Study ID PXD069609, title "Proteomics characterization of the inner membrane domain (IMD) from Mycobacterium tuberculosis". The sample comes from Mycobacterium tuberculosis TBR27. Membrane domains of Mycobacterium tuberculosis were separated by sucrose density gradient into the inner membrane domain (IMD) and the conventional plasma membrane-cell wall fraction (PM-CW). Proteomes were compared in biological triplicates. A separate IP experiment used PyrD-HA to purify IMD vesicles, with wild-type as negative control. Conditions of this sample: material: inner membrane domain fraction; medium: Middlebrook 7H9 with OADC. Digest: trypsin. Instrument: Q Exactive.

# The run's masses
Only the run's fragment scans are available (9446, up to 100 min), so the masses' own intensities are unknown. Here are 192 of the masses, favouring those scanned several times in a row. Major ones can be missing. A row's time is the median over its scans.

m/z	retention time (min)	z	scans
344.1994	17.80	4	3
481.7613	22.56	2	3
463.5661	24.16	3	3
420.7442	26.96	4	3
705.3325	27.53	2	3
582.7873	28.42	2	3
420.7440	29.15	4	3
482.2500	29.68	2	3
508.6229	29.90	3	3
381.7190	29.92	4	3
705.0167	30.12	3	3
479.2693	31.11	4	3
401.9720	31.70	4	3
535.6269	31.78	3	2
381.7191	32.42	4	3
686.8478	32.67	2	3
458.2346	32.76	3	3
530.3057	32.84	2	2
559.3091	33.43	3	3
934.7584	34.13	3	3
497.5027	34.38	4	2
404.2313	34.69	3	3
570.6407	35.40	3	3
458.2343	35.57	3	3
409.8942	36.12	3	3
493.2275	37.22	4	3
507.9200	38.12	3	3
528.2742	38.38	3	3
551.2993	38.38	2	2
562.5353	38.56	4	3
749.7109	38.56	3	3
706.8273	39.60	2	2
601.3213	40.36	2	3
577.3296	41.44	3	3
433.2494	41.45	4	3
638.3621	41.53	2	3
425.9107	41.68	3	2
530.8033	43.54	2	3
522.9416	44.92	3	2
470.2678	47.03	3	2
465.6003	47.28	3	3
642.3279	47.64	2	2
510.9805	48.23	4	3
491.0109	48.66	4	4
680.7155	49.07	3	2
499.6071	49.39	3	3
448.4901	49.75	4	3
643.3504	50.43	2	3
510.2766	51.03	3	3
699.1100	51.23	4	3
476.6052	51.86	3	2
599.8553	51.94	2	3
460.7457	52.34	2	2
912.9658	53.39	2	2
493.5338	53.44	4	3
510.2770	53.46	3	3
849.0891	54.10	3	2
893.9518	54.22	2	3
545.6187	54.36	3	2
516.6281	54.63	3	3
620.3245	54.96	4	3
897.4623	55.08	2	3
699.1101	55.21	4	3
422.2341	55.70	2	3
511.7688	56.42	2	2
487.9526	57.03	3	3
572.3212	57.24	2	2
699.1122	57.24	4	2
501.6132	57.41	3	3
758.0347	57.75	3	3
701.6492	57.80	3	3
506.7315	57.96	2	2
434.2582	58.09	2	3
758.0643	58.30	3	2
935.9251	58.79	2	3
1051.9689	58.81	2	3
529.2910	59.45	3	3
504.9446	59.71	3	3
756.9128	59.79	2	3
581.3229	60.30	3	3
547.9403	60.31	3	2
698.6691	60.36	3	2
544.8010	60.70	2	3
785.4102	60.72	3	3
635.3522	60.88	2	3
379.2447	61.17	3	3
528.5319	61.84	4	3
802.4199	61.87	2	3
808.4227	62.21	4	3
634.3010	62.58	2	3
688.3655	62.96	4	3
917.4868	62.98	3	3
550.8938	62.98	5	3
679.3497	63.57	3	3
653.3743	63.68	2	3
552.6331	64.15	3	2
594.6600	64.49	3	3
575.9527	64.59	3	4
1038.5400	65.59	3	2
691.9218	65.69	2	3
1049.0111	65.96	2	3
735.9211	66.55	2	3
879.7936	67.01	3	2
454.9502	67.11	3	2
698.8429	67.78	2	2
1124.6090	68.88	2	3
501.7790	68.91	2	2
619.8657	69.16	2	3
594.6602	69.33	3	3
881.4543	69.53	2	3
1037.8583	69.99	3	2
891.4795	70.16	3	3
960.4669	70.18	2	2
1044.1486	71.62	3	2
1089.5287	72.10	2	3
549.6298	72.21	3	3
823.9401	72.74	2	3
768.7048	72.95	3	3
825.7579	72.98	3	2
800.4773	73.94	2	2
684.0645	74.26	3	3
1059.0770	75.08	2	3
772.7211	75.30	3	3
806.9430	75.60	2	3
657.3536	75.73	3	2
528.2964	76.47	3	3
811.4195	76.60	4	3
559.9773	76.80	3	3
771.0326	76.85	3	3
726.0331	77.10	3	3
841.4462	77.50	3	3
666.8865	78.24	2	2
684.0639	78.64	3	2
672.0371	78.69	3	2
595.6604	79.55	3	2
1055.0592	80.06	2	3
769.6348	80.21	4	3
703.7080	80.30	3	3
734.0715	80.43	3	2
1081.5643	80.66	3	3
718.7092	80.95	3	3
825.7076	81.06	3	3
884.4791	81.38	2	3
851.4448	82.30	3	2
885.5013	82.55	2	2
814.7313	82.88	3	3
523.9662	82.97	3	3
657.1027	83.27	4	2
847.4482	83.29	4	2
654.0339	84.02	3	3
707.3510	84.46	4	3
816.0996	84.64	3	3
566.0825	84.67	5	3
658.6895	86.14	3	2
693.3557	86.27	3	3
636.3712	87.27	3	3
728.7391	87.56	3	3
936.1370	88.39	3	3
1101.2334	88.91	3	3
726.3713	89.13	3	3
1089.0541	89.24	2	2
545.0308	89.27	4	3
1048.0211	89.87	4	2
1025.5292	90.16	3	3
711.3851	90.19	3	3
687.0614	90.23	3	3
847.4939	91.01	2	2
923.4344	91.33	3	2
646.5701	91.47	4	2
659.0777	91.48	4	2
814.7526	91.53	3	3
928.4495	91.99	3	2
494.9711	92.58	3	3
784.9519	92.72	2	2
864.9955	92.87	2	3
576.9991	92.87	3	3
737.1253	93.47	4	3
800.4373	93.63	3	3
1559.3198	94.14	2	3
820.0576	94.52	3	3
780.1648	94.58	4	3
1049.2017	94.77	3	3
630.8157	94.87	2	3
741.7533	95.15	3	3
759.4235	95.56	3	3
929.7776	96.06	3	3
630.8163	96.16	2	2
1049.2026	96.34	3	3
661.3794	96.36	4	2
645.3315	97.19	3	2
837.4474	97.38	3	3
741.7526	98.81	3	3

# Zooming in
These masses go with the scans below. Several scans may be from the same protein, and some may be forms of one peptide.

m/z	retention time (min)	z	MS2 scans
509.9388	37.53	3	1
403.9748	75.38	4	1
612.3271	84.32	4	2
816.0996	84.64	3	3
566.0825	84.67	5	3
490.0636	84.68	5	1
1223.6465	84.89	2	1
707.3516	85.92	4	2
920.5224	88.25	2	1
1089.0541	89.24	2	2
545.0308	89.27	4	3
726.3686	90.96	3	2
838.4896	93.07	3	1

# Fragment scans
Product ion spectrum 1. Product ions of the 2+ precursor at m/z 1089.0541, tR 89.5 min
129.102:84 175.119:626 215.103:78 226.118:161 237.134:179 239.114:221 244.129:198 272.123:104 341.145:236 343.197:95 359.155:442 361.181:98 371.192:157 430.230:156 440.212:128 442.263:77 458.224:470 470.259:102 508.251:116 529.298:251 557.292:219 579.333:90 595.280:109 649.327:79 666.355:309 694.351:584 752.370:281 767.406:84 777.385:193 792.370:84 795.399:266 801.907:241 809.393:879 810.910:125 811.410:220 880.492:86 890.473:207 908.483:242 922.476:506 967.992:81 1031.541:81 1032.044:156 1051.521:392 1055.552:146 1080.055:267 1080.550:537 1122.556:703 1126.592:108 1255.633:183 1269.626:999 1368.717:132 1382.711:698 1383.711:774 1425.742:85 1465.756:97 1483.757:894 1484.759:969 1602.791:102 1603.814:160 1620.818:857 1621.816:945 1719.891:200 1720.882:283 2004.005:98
Peptide matches:
* DKDVVHTLFAEIGPFFADR: 0.99
Peak assignments: 1269.626 is y11, 1484.759 is y13 M+1, 1621.816 is y14 M+1, 1483.757 is y13, 809.393 is y7, 1620.818 is y14, 1383.711 is y12 M+1, 1122.556 is y10, 1382.711 is y12, 175.119 is y1, 694.351 is b6, 1080.550 is parent-NH3²⁺, 922.476 is y8, 458.224 is b4, 359.155 is b3, 1051.521 is y9, 666.355 is a6, 1720.882 is y15 M+1, 752.370 is y6, 1080.055 is parent-H2O²⁺, 795.399 is b7, 529.298 is a5, 908.483 is b8, 801.907 is y14-H2O²⁺, 341.145 is b3-H2O, 239.114 is internal-HT, 811.410 is y14²⁺ M+1, 557.292 is b5, 890.473 is b8-H2O, 1719.891 is y15, 244.129 is b2, 777.385 is b7-H2O, 1255.633 is b11, 237.134 is internal-VH, 226.118 is b2-H2O, 1603.814 is y14-H2O M+1, 371.192 is internal-AEIG, 430.230 is a4, 1032.044 is y18²⁺ M+1, 1055.552 is b9, 1368.717 is b12, 440.212 is b4-H2O, 810.910 is y14²⁺, 508.251 is y4, 1126.592 is b10, 1602.791 is y14-H2O, 361.181 is y3, 1465.756 is y13-H2O, 343.197 is internal-KDV, 880.492 is a8, 1425.742 is b13, 767.406 is a7, 792.370 is y7-NH3, 1031.541 is y18²⁺, 215.103 is internal-DV, 442.263 is internal-KDVV

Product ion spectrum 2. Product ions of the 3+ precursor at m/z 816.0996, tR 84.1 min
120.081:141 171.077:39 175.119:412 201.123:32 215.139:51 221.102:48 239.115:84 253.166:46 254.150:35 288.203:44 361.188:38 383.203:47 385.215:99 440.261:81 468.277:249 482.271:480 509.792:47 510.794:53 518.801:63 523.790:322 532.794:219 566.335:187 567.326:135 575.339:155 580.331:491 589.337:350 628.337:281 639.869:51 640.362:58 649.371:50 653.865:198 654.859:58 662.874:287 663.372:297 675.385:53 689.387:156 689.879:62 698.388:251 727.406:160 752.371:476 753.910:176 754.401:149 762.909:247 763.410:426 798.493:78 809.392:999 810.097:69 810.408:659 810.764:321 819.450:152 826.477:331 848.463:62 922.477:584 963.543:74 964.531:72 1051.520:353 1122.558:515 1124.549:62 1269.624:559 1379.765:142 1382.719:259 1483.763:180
Relative to scan 1, the neutral mass is about 269.18 Da heavier. Shared peaks include scan 1's y6, y7, y8, y9, y10, y11, y12 and y13. Shifted by that mass: scan 1's b3 to 628.337 (b5 here), b4 to 727.406 (b6 here), b5 to 826.477 (b7 here), b6 to 963.543 (b8 here).
Peptide matches:
* LRDKDVVHTLFAEIGPFFADR: 0.99
Peak assignments: 809.392 is y7, 810.408 is y7 M+1, 922.477 is y8, 1269.624 is y11, 1122.558 is y10, 580.331 is b10-H2O²⁺, 482.271 is b8²⁺, 752.371 is y6, 763.410 is b13²⁺ M+1, 175.119 is y1, 1051.520 is y9, 589.337 is b10²⁺, 826.477 is b7, 523.790 is b9-H2O²⁺, 663.372 is b11²⁺ M+1, 662.874 is b11²⁺, 628.337 is b5, 1382.719 is y12, 698.388 is b12²⁺, 762.909 is b13²⁺, 532.794 is b9²⁺, 653.865 is b11-H2O²⁺, 1483.763 is y13, 753.910 is b13-H2O²⁺, 727.406 is b6, 689.387 is b12-H2O²⁺, 819.450 is b14²⁺, 754.401 is b13-NH3²⁺, 120.081 is F immonium, 385.215 is b3, 239.115 is internal-HT, 798.493 is a7, 963.543 is b8, 964.531 is b8 M+1, 810.097 is parent-H2O³⁺, 689.879 is b12-NH3²⁺, 215.139 is internal-TL, 221.102 is internal-HT-H2O, 253.166 is b2-NH3, 361.188 is y3

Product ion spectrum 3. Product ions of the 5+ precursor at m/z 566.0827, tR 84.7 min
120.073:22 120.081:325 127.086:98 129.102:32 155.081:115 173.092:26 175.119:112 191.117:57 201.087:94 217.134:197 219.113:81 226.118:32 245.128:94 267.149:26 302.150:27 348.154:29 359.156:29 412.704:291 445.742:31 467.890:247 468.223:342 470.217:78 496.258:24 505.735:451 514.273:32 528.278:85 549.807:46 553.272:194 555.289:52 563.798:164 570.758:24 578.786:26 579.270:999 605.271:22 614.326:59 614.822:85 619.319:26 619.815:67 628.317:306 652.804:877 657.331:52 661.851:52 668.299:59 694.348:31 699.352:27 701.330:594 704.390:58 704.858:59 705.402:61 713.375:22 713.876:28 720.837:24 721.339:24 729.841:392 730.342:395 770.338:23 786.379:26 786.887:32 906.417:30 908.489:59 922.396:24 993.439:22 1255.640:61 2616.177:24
Compared with scan 1, the neutral mass is about 649.28 Da heavier. The peaks in common include scan 1's b3, b6, b8, b11 and y1.
Peptide matches:
* DKDVVHTLFAEIGPFFADRDGGYTR: 0.99
Peak assignments: 579.270 is y10²⁺, 652.804 is y11²⁺, 701.330 is y12²⁺, 505.735 is y9²⁺, 730.342 is y13²⁺ M+1, 729.841 is y13²⁺, 468.223 is y12³⁺ M+1, 120.081 is F immonium, 628.317 is b11²⁺, 412.704 is y7²⁺, 467.890 is y12³⁺, 217.134 is internal-PF-CO, 553.272 is y5, 563.798 is b10²⁺, 155.081 is internal-GP, 175.119 is y1, 127.086 is internal-GP-CO, 245.128 is internal-PF, 201.087 is internal-AE, 528.278 is b9²⁺, 219.113 is internal-FA, 470.217 is y8²⁺, 1255.640 is b11, 704.858 is b13-NH3²⁺, 668.299 is y6, 908.489 is b8, 191.117 is internal-FA-CO, 555.289 is b10-NH3²⁺, 786.887 is y14²⁺ M+1, 226.118 is b2-H2O, 445.742 is b8-H2O²⁺, 694.348 is b6, 359.156 is b3, 348.154 is internal-FAE, 713.876 is b13²⁺ M+1, 302.150 is internal-GPF, 173.092 is internal-AE-CO, 786.379 is y14²⁺, 619.319 is b11-H2O²⁺, 721.339 is y13-H2O²⁺ M+1, 922.396 is y8-NH3, 720.837 is y13-H2O²⁺, 570.758 is y10-NH3²⁺, 993.439 is y9-NH3, 713.375 is b13²⁺

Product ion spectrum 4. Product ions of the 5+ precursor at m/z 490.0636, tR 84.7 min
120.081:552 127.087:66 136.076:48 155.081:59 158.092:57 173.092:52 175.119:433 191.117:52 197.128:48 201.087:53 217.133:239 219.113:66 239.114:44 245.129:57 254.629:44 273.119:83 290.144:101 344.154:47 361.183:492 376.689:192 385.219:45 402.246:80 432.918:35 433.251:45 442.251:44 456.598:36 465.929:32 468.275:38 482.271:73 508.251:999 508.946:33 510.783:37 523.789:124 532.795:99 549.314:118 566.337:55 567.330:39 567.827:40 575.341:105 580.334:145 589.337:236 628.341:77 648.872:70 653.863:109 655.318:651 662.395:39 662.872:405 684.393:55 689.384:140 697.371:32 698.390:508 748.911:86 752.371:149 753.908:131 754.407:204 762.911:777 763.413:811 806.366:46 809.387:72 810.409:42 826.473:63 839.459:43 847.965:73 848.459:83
The same neutral mass as scan 2, in a different charge state. Shared peaks include that scan's b10²⁺, b11²⁺, b12²⁺, b13²⁺, y1, y3, y6 and y7.
Peptide matches:
* LRDKDVVHTLFAEIGPFFADR: 0.99
Peak assignments: 508.251 is y4, 763.413 is b13²⁺ M+1, 762.911 is b13²⁺, 655.318 is y5, 120.081 is F immonium, 698.390 is b12²⁺, 361.183 is y3, 175.119 is y1, 662.872 is b11²⁺, 217.133 is internal-PF-CO, 589.337 is b10²⁺, 754.407 is b13-H2O²⁺ M+1, 376.689 is y6²⁺, 752.371 is y6, 580.334 is b10-H2O²⁺, 689.384 is b12-H2O²⁺, 753.908 is b13-H2O²⁺, 523.789 is b9-H2O²⁺, 653.863 is b11-H2O²⁺, 290.144 is y2, 532.795 is b9²⁺, 273.119 is y2-NH3, 848.459 is b15²⁺ M+1, 628.341 is b5, 847.965 is b15²⁺, 482.271 is b8²⁺, 809.387 is y7, 219.113 is internal-FA, 127.087 is b2-NH3²⁺, 826.473 is b7, 155.081 is internal-GP, 245.129 is internal-PF, 158.092 is y1-NH3, 201.087 is internal-AE, 173.092 is internal-AE-CO, 191.117 is internal-FA-CO, 344.154 is y3-NH3, 433.251 is internal-TLFA, 385.219 is b3, 442.251 is b11³⁺, 254.629 is y4²⁺, 239.114 is internal-HT, 508.946 is b13³⁺, 465.929 is b12³⁺

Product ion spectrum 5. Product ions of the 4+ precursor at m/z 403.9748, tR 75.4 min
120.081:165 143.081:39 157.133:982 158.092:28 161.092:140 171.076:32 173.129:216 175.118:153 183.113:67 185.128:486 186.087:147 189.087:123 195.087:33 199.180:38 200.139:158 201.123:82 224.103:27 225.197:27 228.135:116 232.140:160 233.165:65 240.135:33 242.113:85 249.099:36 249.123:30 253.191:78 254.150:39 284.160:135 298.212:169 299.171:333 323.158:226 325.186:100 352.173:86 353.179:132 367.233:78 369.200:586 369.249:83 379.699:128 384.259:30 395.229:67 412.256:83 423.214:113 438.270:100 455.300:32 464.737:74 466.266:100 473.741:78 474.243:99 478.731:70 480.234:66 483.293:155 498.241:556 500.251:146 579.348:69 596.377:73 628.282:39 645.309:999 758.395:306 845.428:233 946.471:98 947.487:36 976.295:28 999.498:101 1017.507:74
Peptide matches:
* AILANLATSLFEHGR: 0.99
Peak assignments: 645.309 is y5, 157.133 is a2, 369.200 is y3, 498.241 is y4, 185.128 is b2, 299.171 is internal-LAN, 758.395 is y6, 845.428 is y7, 323.158 is y5²⁺, 173.129 is internal-SL-CO, 298.212 is b3, 120.081 is F immonium, 232.140 is y2, 200.139 is internal-NL-CO, 483.293 is b5, 175.118 is y1, 186.087 is internal-AN, 500.251 is y9-H2O²⁺, 161.092 is internal-TS-CO, 379.699 is y6²⁺, 189.087 is internal-TS, 228.135 is internal-NL, 423.214 is y7²⁺, 999.498 is y9-H2O, 466.266 is b5-NH3, 946.471 is y8, 352.173 is y3-NH3, 369.249 is b4, 412.256 is internal-ILAN, 201.123 is internal-SL, 473.741 is y8²⁺, 1017.507 is y9, 464.737 is y8-H2O²⁺, 596.377 is b6, 579.348 is b6-NH3, 183.113 is internal-SL-H2O, 480.234 is y4-H2O, 628.282 is y5-NH3, 947.487 is y8 M+1, 195.087 is internal-HG, 171.076 is internal-TS-H2O, 455.300 is a5, 158.092 is y1-NH3

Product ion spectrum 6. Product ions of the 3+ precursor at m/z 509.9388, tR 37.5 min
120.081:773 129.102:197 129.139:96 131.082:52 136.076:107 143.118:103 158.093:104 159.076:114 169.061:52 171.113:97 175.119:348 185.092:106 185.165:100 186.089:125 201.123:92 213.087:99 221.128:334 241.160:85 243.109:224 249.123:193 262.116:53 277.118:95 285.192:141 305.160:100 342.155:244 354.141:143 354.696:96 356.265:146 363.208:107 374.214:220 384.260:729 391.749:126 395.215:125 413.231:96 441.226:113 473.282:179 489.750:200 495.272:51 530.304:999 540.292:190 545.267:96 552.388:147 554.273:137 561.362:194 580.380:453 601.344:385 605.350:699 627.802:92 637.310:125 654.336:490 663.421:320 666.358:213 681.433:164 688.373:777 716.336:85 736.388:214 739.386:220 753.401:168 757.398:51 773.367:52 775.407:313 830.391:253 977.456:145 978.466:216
Peptide matches:
* FGHVVNVSSAGVQAR: 0.99
Peak assignments: 530.304 is y5, 688.373 is y7, 120.081 is F immonium, 654.336 is b6, 601.344 is y6, 175.119 is y1, 775.407 is y8, 342.155 is b3, 374.214 is y3, 540.292 is b5, 473.282 is y4, 753.401 is b7, 637.310 is b6-NH3, 159.076 is internal-SA, 441.226 is b4, 158.093 is y1-NH3, 413.231 is a4, 131.082 is internal-SA-CO, 757.398 is y8-H2O

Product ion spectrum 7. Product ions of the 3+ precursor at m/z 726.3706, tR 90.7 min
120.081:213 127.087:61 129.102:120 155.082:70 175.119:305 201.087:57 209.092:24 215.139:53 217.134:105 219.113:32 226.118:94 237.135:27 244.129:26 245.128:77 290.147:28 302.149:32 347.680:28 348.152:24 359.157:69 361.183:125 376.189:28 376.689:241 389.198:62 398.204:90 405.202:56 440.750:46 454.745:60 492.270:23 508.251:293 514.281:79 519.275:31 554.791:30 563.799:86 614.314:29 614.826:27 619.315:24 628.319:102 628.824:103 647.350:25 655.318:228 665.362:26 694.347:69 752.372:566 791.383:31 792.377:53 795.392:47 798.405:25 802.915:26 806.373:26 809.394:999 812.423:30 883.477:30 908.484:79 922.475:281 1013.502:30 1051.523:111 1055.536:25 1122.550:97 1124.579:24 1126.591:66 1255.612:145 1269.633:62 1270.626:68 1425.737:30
The same neutral mass as scan 1, at another charge. Recurring here: scan 1's y3, y4, y6, y7, y8, y9, y10 and y11.
Peptide matches:
* DKDVVHTLFAEIGPFFADR: 0.99
Peak assignments: 809.394 is y7, 752.372 is y6, 175.119 is y1, 508.251 is y4, 922.475 is y8, 376.689 is y6²⁺, 655.318 is y5, 120.081 is F immonium, 361.183 is y3, 1051.523 is y9, 217.134 is internal-PF-CO, 628.824 is b11²⁺ M+1, 628.319 is b11²⁺, 1122.550 is y10, 226.118 is b2-H2O, 398.204 is b7²⁺, 563.799 is b10²⁺, 908.484 is b8, 245.128 is internal-PF, 155.082 is internal-GP, 694.347 is b6, 359.157 is b3, 1270.626 is y11 M+1, 1126.591 is b10, 1269.633 is y11, 389.198 is b7-H2O²⁺, 127.087 is internal-GP-CO, 454.745 is b8²⁺, 201.087 is internal-AE, 405.202 is y7²⁺, 792.377 is y7-NH3, 215.139 is internal-TL, 795.392 is b7, 219.113 is internal-FA, 302.149 is internal-GPF, 519.275 is b9-H2O²⁺, 791.383 is y7-H2O, 554.791 is b10-H2O²⁺, 1425.737 is b13, 290.147 is y2, 347.680 is b6²⁺, 237.135 is internal-VH, 244.129 is b2, 348.152 is internal-FAE, 619.315 is b11-H2O²⁺

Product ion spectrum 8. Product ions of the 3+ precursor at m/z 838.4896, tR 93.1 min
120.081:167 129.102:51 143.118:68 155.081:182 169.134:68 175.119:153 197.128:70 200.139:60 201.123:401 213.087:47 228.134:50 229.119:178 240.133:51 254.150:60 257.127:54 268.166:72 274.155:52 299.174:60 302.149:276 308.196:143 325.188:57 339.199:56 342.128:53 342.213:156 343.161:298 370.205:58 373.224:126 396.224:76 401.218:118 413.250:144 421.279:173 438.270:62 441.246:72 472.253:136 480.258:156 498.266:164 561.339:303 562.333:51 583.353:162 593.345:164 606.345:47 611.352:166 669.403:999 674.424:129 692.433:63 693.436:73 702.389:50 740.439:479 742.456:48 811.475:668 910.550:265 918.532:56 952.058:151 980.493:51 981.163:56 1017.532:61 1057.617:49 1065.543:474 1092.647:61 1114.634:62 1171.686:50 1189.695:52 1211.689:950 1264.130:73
Peptide matches:
* GIAGAAGLPPLLGTLPGFVAAPVLNAR: 0.99
Peak assignments: 669.403 is y6, 1211.689 is y12, 811.475 is y8, 740.439 is y7, 302.149 is internal-PGF, 910.550 is y9, 155.081 is internal-PG, 421.279 is internal-LPPL, 120.081 is F immonium, 611.352 is b8, 498.266 is b7, 593.345 is b8-H2O, 583.353 is a8, 480.258 is b7-H2O, 342.213 is a5, 175.119 is y1, 952.058 is y19²⁺, 413.250 is a6, 308.196 is internal-LPP, 472.253 is internal-PGFVA, 401.218 is internal-PGFV, 441.246 is b6, 268.166 is internal-GLP, 197.128 is internal-PV, 169.134 is internal-PV-CO, 143.118 is a2, 1114.634 is y11, 200.139 is internal-LN-CO, 299.174 is b4, 370.205 is b5, 918.532 is b11, 339.199 is internal-AGLP, 257.127 is internal-GAAG, 1189.695 is b14, 240.133 is internal-AAP, 1171.686 is b14-H2O, 228.134 is internal-LN, 1057.617 is y10, 606.345 is y12²⁺

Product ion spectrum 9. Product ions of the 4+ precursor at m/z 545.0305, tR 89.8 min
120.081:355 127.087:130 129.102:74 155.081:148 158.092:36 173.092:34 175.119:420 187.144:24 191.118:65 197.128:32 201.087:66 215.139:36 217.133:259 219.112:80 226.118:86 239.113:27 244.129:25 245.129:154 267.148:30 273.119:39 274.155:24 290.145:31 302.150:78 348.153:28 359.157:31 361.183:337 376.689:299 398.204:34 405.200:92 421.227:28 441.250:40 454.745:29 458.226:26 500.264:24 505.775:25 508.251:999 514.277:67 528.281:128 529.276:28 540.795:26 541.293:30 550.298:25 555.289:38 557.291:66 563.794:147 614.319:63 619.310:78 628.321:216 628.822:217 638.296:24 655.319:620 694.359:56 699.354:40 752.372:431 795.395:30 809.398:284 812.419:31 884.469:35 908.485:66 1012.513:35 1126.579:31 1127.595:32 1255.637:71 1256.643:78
Same neutral mass as scan 1, in a different charge state and at about the same time. The peaks in common include that scan's b8, b10, b11, y1, y3, y4, y6 and y7.
Peptide matches:
* DKDVVHTLFAEIGPFFADR: 0.98
Peak assignments: 508.251 is y4, 655.319 is y5, 752.372 is y6, 175.119 is y1, 120.081 is F immonium, 361.183 is y3, 376.689 is y6²⁺, 809.398 is y7, 217.133 is internal-PF-CO, 628.822 is b11²⁺ M+1, 628.321 is b11²⁺, 245.129 is internal-PF, 155.081 is internal-GP, 563.794 is b10²⁺, 127.087 is internal-GP-CO, 528.281 is b9²⁺, 405.200 is y7²⁺, 226.118 is b2-H2O, 219.112 is internal-FA, 1256.643 is b11 M+1, 302.150 is internal-GPF, 619.310 is b11-H2O²⁺, 1255.637 is b11, 908.485 is b8, 557.291 is b5, 201.087 is internal-AE, 191.118 is internal-FA-CO, 694.359 is b6, 273.119 is y2-NH3, 555.289 is b10-NH3²⁺, 215.139 is internal-TL, 158.092 is y1-NH3, 398.204 is b7²⁺, 173.092 is internal-AE-CO, 197.128 is internal-TL-H2O, 1127.595 is b10 M+1, 290.145 is y2, 1126.579 is b10, 359.157 is b3, 795.395 is b7, 454.745 is b8²⁺, 348.153 is internal-FAE, 239.113 is internal-HT, 458.226 is b4, 244.129 is b2, 638.296 is y5-NH3, 187.144 is internal-TL-CO

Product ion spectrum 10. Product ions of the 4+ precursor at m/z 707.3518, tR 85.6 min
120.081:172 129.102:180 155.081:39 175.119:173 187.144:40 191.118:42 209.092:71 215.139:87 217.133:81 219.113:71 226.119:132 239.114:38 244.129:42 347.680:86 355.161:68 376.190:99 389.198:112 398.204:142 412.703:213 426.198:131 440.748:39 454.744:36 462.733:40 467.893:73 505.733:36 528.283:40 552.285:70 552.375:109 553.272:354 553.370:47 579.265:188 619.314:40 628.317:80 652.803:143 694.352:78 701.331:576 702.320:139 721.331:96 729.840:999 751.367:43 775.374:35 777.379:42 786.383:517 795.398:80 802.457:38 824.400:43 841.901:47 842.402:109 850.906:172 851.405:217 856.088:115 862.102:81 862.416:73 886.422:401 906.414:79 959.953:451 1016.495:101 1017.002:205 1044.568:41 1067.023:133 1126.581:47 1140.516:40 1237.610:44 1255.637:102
Same neutral mass as scan 3, in a different charge state. The peaks in common include scan 3's y7²⁺, y9²⁺, y10²⁺, y11²⁺, y12²⁺, y12³⁺, y13²⁺ and y14²⁺.
Peptide matches:
* DKDVVHTLFAEIGPFFADRDGGYTR: 0.99
Peak assignments: 729.840 is y13²⁺, 701.331 is y12²⁺, 786.383 is y14²⁺, 959.953 is y17²⁺, 886.422 is y16²⁺, 553.272 is y5, 851.405 is y15²⁺ M+1, 412.703 is y7²⁺, 1017.002 is y18²⁺ M+1, 579.265 is y10²⁺, 175.119 is y1, 120.081 is F immonium, 850.906 is y15²⁺, 652.803 is y11²⁺, 398.204 is b7²⁺, 1067.023 is y19²⁺, 226.119 is b2-H2O, 389.198 is b7-H2O²⁺, 1255.637 is b11, 1016.495 is y18²⁺, 721.331 is y13-NH3²⁺, 215.139 is internal-TL, 347.680 is b6²⁺, 628.317 is b11²⁺, 795.398 is b7, 694.352 is b6, 467.893 is y12³⁺, 219.113 is internal-FA, 841.901 is y15-H2O²⁺, 1126.581 is b10, 1237.610 is b11-H2O, 824.400 is y7, 244.129 is b2, 191.118 is internal-FA-CO, 777.379 is b7-H2O, 1140.516 is y10-NH3, 528.283 is b9²⁺, 619.314 is b11-H2O²⁺, 187.144 is internal-TL-CO, 155.081 is internal-GP, 239.114 is internal-HT, 505.733 is y9²⁺, 454.744 is b8²⁺

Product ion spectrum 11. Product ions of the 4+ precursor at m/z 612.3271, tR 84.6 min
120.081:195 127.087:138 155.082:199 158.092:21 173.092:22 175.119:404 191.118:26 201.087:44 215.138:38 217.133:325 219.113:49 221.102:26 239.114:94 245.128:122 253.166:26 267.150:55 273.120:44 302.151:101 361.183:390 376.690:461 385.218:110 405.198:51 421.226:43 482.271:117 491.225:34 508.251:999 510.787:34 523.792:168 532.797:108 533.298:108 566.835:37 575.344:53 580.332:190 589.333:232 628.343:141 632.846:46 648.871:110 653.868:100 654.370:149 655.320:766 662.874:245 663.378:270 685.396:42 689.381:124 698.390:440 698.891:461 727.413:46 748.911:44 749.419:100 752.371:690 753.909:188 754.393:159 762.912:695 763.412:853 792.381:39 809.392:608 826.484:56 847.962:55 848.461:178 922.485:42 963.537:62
The same neutral mass as scan 2, at another charge and at about the same time. Shared peaks include scan 2's b11²⁺, b12²⁺, b13²⁺, y1, y3, y6, y7 and y8.
Peptide matches:
* LRDKDVVHTLFAEIGPFFADR: 0.99
Peak assignments: 508.251 is y4, 763.412 is b13²⁺ M+1, 655.320 is y5, 762.912 is b13²⁺, 752.371 is y6, 809.392 is y7, 698.891 is b12²⁺ M+1, 376.690 is y6²⁺, 698.390 is b12²⁺, 175.119 is y1, 361.183 is y3, 217.133 is internal-PF-CO, 663.378 is b11²⁺ M+1, 662.874 is b11²⁺, 589.333 is b10²⁺, 155.082 is internal-GP, 120.081 is F immonium, 580.332 is b10-H2O²⁺, 753.909 is b13-H2O²⁺, 523.792 is b9-H2O²⁺, 754.393 is b13-NH3²⁺, 654.370 is b11-H2O²⁺ M+1, 628.343 is b5, 127.087 is b2-NH3²⁺, 689.381 is b12-H2O²⁺, 245.128 is internal-PF, 482.271 is b8²⁺, 385.218 is b3, 533.298 is b9²⁺ M+1, 532.797 is b9²⁺, 302.151 is internal-GPF, 653.868 is b11-H2O²⁺, 239.114 is internal-HT, 963.537 is b8, 826.484 is b7, 847.962 is b15²⁺, 405.198 is y7²⁺, 219.113 is internal-FA, 727.413 is b6, 273.120 is y2-NH3, 201.087 is internal-AE, 922.485 is y8, 215.138 is internal-TL, 491.225 is y4-NH3, 253.166 is b2-NH3, 221.102 is internal-HT-H2O, 191.118 is internal-FA-CO, 173.092 is internal-AE-CO, 158.092 is y1-NH3

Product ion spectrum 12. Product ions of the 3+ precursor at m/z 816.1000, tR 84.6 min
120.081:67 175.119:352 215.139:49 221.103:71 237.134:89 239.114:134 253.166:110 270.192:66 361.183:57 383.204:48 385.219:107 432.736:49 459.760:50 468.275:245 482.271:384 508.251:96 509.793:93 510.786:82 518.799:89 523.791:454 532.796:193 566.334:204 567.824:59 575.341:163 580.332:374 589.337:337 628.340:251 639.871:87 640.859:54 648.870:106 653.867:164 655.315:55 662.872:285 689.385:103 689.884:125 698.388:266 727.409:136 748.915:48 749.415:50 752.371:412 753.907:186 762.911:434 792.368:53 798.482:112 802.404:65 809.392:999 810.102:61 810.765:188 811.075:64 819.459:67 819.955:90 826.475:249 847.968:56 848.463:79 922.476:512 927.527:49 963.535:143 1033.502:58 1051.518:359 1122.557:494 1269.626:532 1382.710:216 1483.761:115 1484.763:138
Same neutral mass as scan 11, in a different charge state and at about the same time. The peaks in common include that scan's b15²⁺, y1, y3, y4, y5, y6, y7 and y8.
Peptide matches:
* LRDKDVVHTLFAEIGPFFADR: 0.99
Peak assignments: 809.392 is y7, 1269.626 is y11, 922.476 is y8, 1122.557 is y10, 523.791 is b9-H2O²⁺, 762.911 is b13²⁺, 752.371 is y6, 482.271 is b8²⁺, 580.332 is b10-H2O²⁺, 1051.518 is y9, 175.119 is y1, 589.337 is b10²⁺, 662.872 is b11²⁺, 698.388 is b12²⁺, 628.340 is b5, 826.475 is b7, 1382.710 is y12, 532.796 is b9²⁺, 753.907 is b13-H2O²⁺, 653.867 is b11-H2O²⁺, 963.535 is b8, 1484.763 is y13 M+1, 727.409 is b6, 239.114 is internal-HT, 689.884 is b12-H2O²⁺ M+1, 1483.761 is y13, 798.482 is a7, 253.166 is b2-NH3, 385.219 is b3, 689.385 is b12-H2O²⁺, 508.251 is y4, 819.955 is b14²⁺ M+1, 237.134 is internal-VH, 848.463 is b15²⁺ M+1, 221.103 is internal-HT-H2O, 120.081 is F immonium, 819.459 is b14²⁺, 270.192 is b2, 802.404 is y14-NH3²⁺, 810.102 is parent-H2O³⁺, 1033.502 is y9-H2O, 361.183 is y3, 847.968 is b15²⁺, 655.315 is y5, 792.368 is y7-NH3, 215.139 is internal-TL

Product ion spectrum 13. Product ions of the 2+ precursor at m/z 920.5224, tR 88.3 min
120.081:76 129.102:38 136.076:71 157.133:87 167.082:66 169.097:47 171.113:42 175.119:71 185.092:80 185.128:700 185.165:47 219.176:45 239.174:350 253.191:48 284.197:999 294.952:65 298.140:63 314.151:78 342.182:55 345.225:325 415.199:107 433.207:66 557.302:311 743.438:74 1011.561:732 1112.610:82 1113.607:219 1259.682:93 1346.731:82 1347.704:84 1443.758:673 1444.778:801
Peptide matches:
* LAVLPSFTPMLLPDIGR: 0.99
Peak assignments: 284.197 is b3, 1444.778 is y13 M+1, 1011.561 is y9, 185.128 is b2, 1443.758 is y13, 345.225 is y3, 557.302 is y5, 1259.682 is y11, 157.133 is a2, 1112.610 is y10, 185.092 is internal-PS, 120.081 is F immonium, 175.119 is y1, 167.082 is internal-PS-H2O, 433.207 is internal-PSFT, 342.182 is internal-PML, 171.113 is internal-AV

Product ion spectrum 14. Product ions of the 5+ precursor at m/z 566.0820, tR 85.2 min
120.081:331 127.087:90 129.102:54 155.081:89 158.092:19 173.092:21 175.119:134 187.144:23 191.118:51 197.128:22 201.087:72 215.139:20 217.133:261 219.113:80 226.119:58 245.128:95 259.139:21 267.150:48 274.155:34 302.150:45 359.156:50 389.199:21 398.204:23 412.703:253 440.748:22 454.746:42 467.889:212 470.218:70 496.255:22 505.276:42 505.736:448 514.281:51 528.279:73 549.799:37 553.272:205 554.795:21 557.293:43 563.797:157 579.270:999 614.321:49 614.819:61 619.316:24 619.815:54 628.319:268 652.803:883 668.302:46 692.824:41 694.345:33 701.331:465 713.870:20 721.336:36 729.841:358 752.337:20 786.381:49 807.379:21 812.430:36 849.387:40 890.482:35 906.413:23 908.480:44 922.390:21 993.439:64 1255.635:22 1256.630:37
The same precursor as scan 3. Recurring here: scan 3's y8²⁺, y9²⁺, y10²⁺, y11²⁺, y12²⁺, y12³⁺, y13²⁺ and y14²⁺.
Peptide matches:
* DKDVVHTLFAEIGPFFADRDGGYTR: 0.99
Peak assignments: 579.270 is y10²⁺, 652.803 is y11²⁺, 701.331 is y12²⁺, 505.736 is y9²⁺, 729.841 is y13²⁺, 120.081 is F immonium, 628.319 is b11²⁺, 217.133 is internal-PF-CO, 412.703 is y7²⁺, 467.889 is y12³⁺, 553.272 is y5, 563.797 is b10²⁺, 175.119 is y1, 245.128 is internal-PF, 127.087 is internal-GP-CO, 155.081 is internal-GP, 219.113 is internal-FA, 528.279 is b9²⁺, 201.087 is internal-AE, 470.218 is y8²⁺, 993.439 is y9-NH3, 226.119 is b2-H2O, 191.118 is internal-FA-CO, 359.156 is b3, 786.381 is y14²⁺, 668.302 is y6, 302.150 is internal-GPF, 908.480 is b8, 557.293 is b5, 454.746 is b8²⁺, 694.345 is b6, 619.316 is b11-H2O²⁺, 398.204 is b7²⁺, 187.144 is internal-TL-CO, 1255.635 is b11, 197.128 is internal-TL-H2O, 496.255 is y4, 389.199 is b7-H2O²⁺, 554.795 is b10-H2O²⁺, 807.379 is y7-NH3, 173.092 is internal-AE-CO, 259.139 is y2-NH3, 215.139 is internal-TL, 158.092 is y1-NH3

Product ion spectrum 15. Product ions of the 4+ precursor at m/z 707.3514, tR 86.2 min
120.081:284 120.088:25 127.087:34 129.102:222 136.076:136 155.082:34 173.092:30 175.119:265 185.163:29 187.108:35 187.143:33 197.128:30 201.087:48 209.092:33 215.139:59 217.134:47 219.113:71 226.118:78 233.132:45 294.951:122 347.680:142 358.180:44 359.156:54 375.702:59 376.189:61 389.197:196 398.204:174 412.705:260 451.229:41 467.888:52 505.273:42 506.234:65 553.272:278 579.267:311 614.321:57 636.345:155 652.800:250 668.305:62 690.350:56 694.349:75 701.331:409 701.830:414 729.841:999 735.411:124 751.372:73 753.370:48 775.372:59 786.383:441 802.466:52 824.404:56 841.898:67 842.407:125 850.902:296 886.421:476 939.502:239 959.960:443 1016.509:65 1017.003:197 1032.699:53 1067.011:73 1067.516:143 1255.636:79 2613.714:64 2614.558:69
Same neutral mass as scan 3, in a different charge state, but 2 min later. Shared peaks include scan 3's y6, y7²⁺, y10²⁺, y11²⁺, y12²⁺, y12³⁺, y13²⁺ and y14²⁺.
Peptide matches:
* DKDVVHTLFAEIGPFFADRDGGYTR: 0.99
Peak assignments: 729.841 is y13²⁺, 886.421 is y16²⁺, 959.960 is y17²⁺, 786.383 is y14²⁺, 701.830 is y12²⁺ M+1, 701.331 is y12²⁺, 579.267 is y10²⁺, 850.902 is y15²⁺, 120.081 is F immonium, 553.272 is y5, 175.119 is y1, 412.705 is y7²⁺, 652.800 is y11²⁺, 389.197 is b7-H2O²⁺, 398.204 is b7²⁺, 1067.516 is y19²⁺ M+1, 347.680 is b6²⁺, 136.076 is Y immonium, 842.407 is y15-NH3²⁺, 1255.636 is b11, 226.118 is b2-H2O, 694.349 is b6, 1067.011 is y19²⁺, 219.113 is internal-FA, 841.898 is y15-H2O²⁺, 1016.509 is y18²⁺, 668.305 is y6, 215.139 is internal-TL, 824.404 is y7, 359.156 is b3, 467.888 is y12³⁺, 201.087 is internal-AE, 753.370 is b14-NH3²⁺, 451.229 is internal-DVVH, 127.087 is internal-GP-CO, 155.082 is internal-GP, 187.143 is internal-TL-CO, 197.128 is internal-TL-H2O, 173.092 is internal-AE-CO

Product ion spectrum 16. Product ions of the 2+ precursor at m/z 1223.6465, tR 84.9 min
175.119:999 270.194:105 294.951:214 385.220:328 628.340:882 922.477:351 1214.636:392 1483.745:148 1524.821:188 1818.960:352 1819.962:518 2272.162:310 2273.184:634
The same neutral mass as scan 12, at another charge and at about the same time. Recurring here: that scan's b2, b3, b5, y1, y8 and y13.
Peptide matches:
* LRDKDVVHTLFAEIGPFFADR: 0.90
Peak assignments: 175.119 is y1, 628.340 is b5, 2273.184 is b20 M+1, 1819.962 is y16 M+1, 1214.636 is parent-H2O²⁺, 1818.960 is y16, 922.477 is y8, 385.220 is b3, 2272.162 is b20, 1524.821 is b13, 1483.745 is y13, 270.194 is b2

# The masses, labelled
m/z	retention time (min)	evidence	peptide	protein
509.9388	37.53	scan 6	FGHVVNVSSAGVQAR	acrA1
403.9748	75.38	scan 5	AILANLATSLFEHGR	rplQ
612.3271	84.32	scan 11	LRDKDVVHTLFAEIGPFFADR	rplQ
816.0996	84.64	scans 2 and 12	LRDKDVVHTLFAEIGPFFADR	rplQ
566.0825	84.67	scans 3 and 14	DKDVVHTLFAEIGPFFADRDGGYTR	rplQ
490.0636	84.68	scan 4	LRDKDVVHTLFAEIGPFFADR	rplQ
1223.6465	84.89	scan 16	LRDKDVVHTLFAEIGPFFADR	rplQ
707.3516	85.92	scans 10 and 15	DKDVVHTLFAEIGPFFADRDGGYTR	rplQ
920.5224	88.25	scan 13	LAVLPSFTPMLLPDIGR	acrA1
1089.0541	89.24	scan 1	DKDVVHTLFAEIGPFFADR	rplQ
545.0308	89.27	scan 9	DKDVVHTLFAEIGPFFADR	rplQ
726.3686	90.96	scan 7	DKDVVHTLFAEIGPFFADR	rplQ
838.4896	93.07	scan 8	GIAGAAGLPPLLGTLPGFVAAPVLNAR	acrA1

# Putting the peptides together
- Scans 1, 2, 3, 4, 5, 7, 9, 10, 11, 12, 14, 15 and 16: 4 peptides of Large ribosomal subunit protein bL17 (rplQ, P9WHD3). These scans cover residues 19-33 and 70-96 of its 180 residues.
- Scans 6, 8 and 13: 3 peptides of Multi-functional enzyme with acyl-CoA-reductase activity AcrA1 (acrA1, A0AAQ2U759). These scans cover residues 190-206, 249-275 and 482-496 of its 650 residues.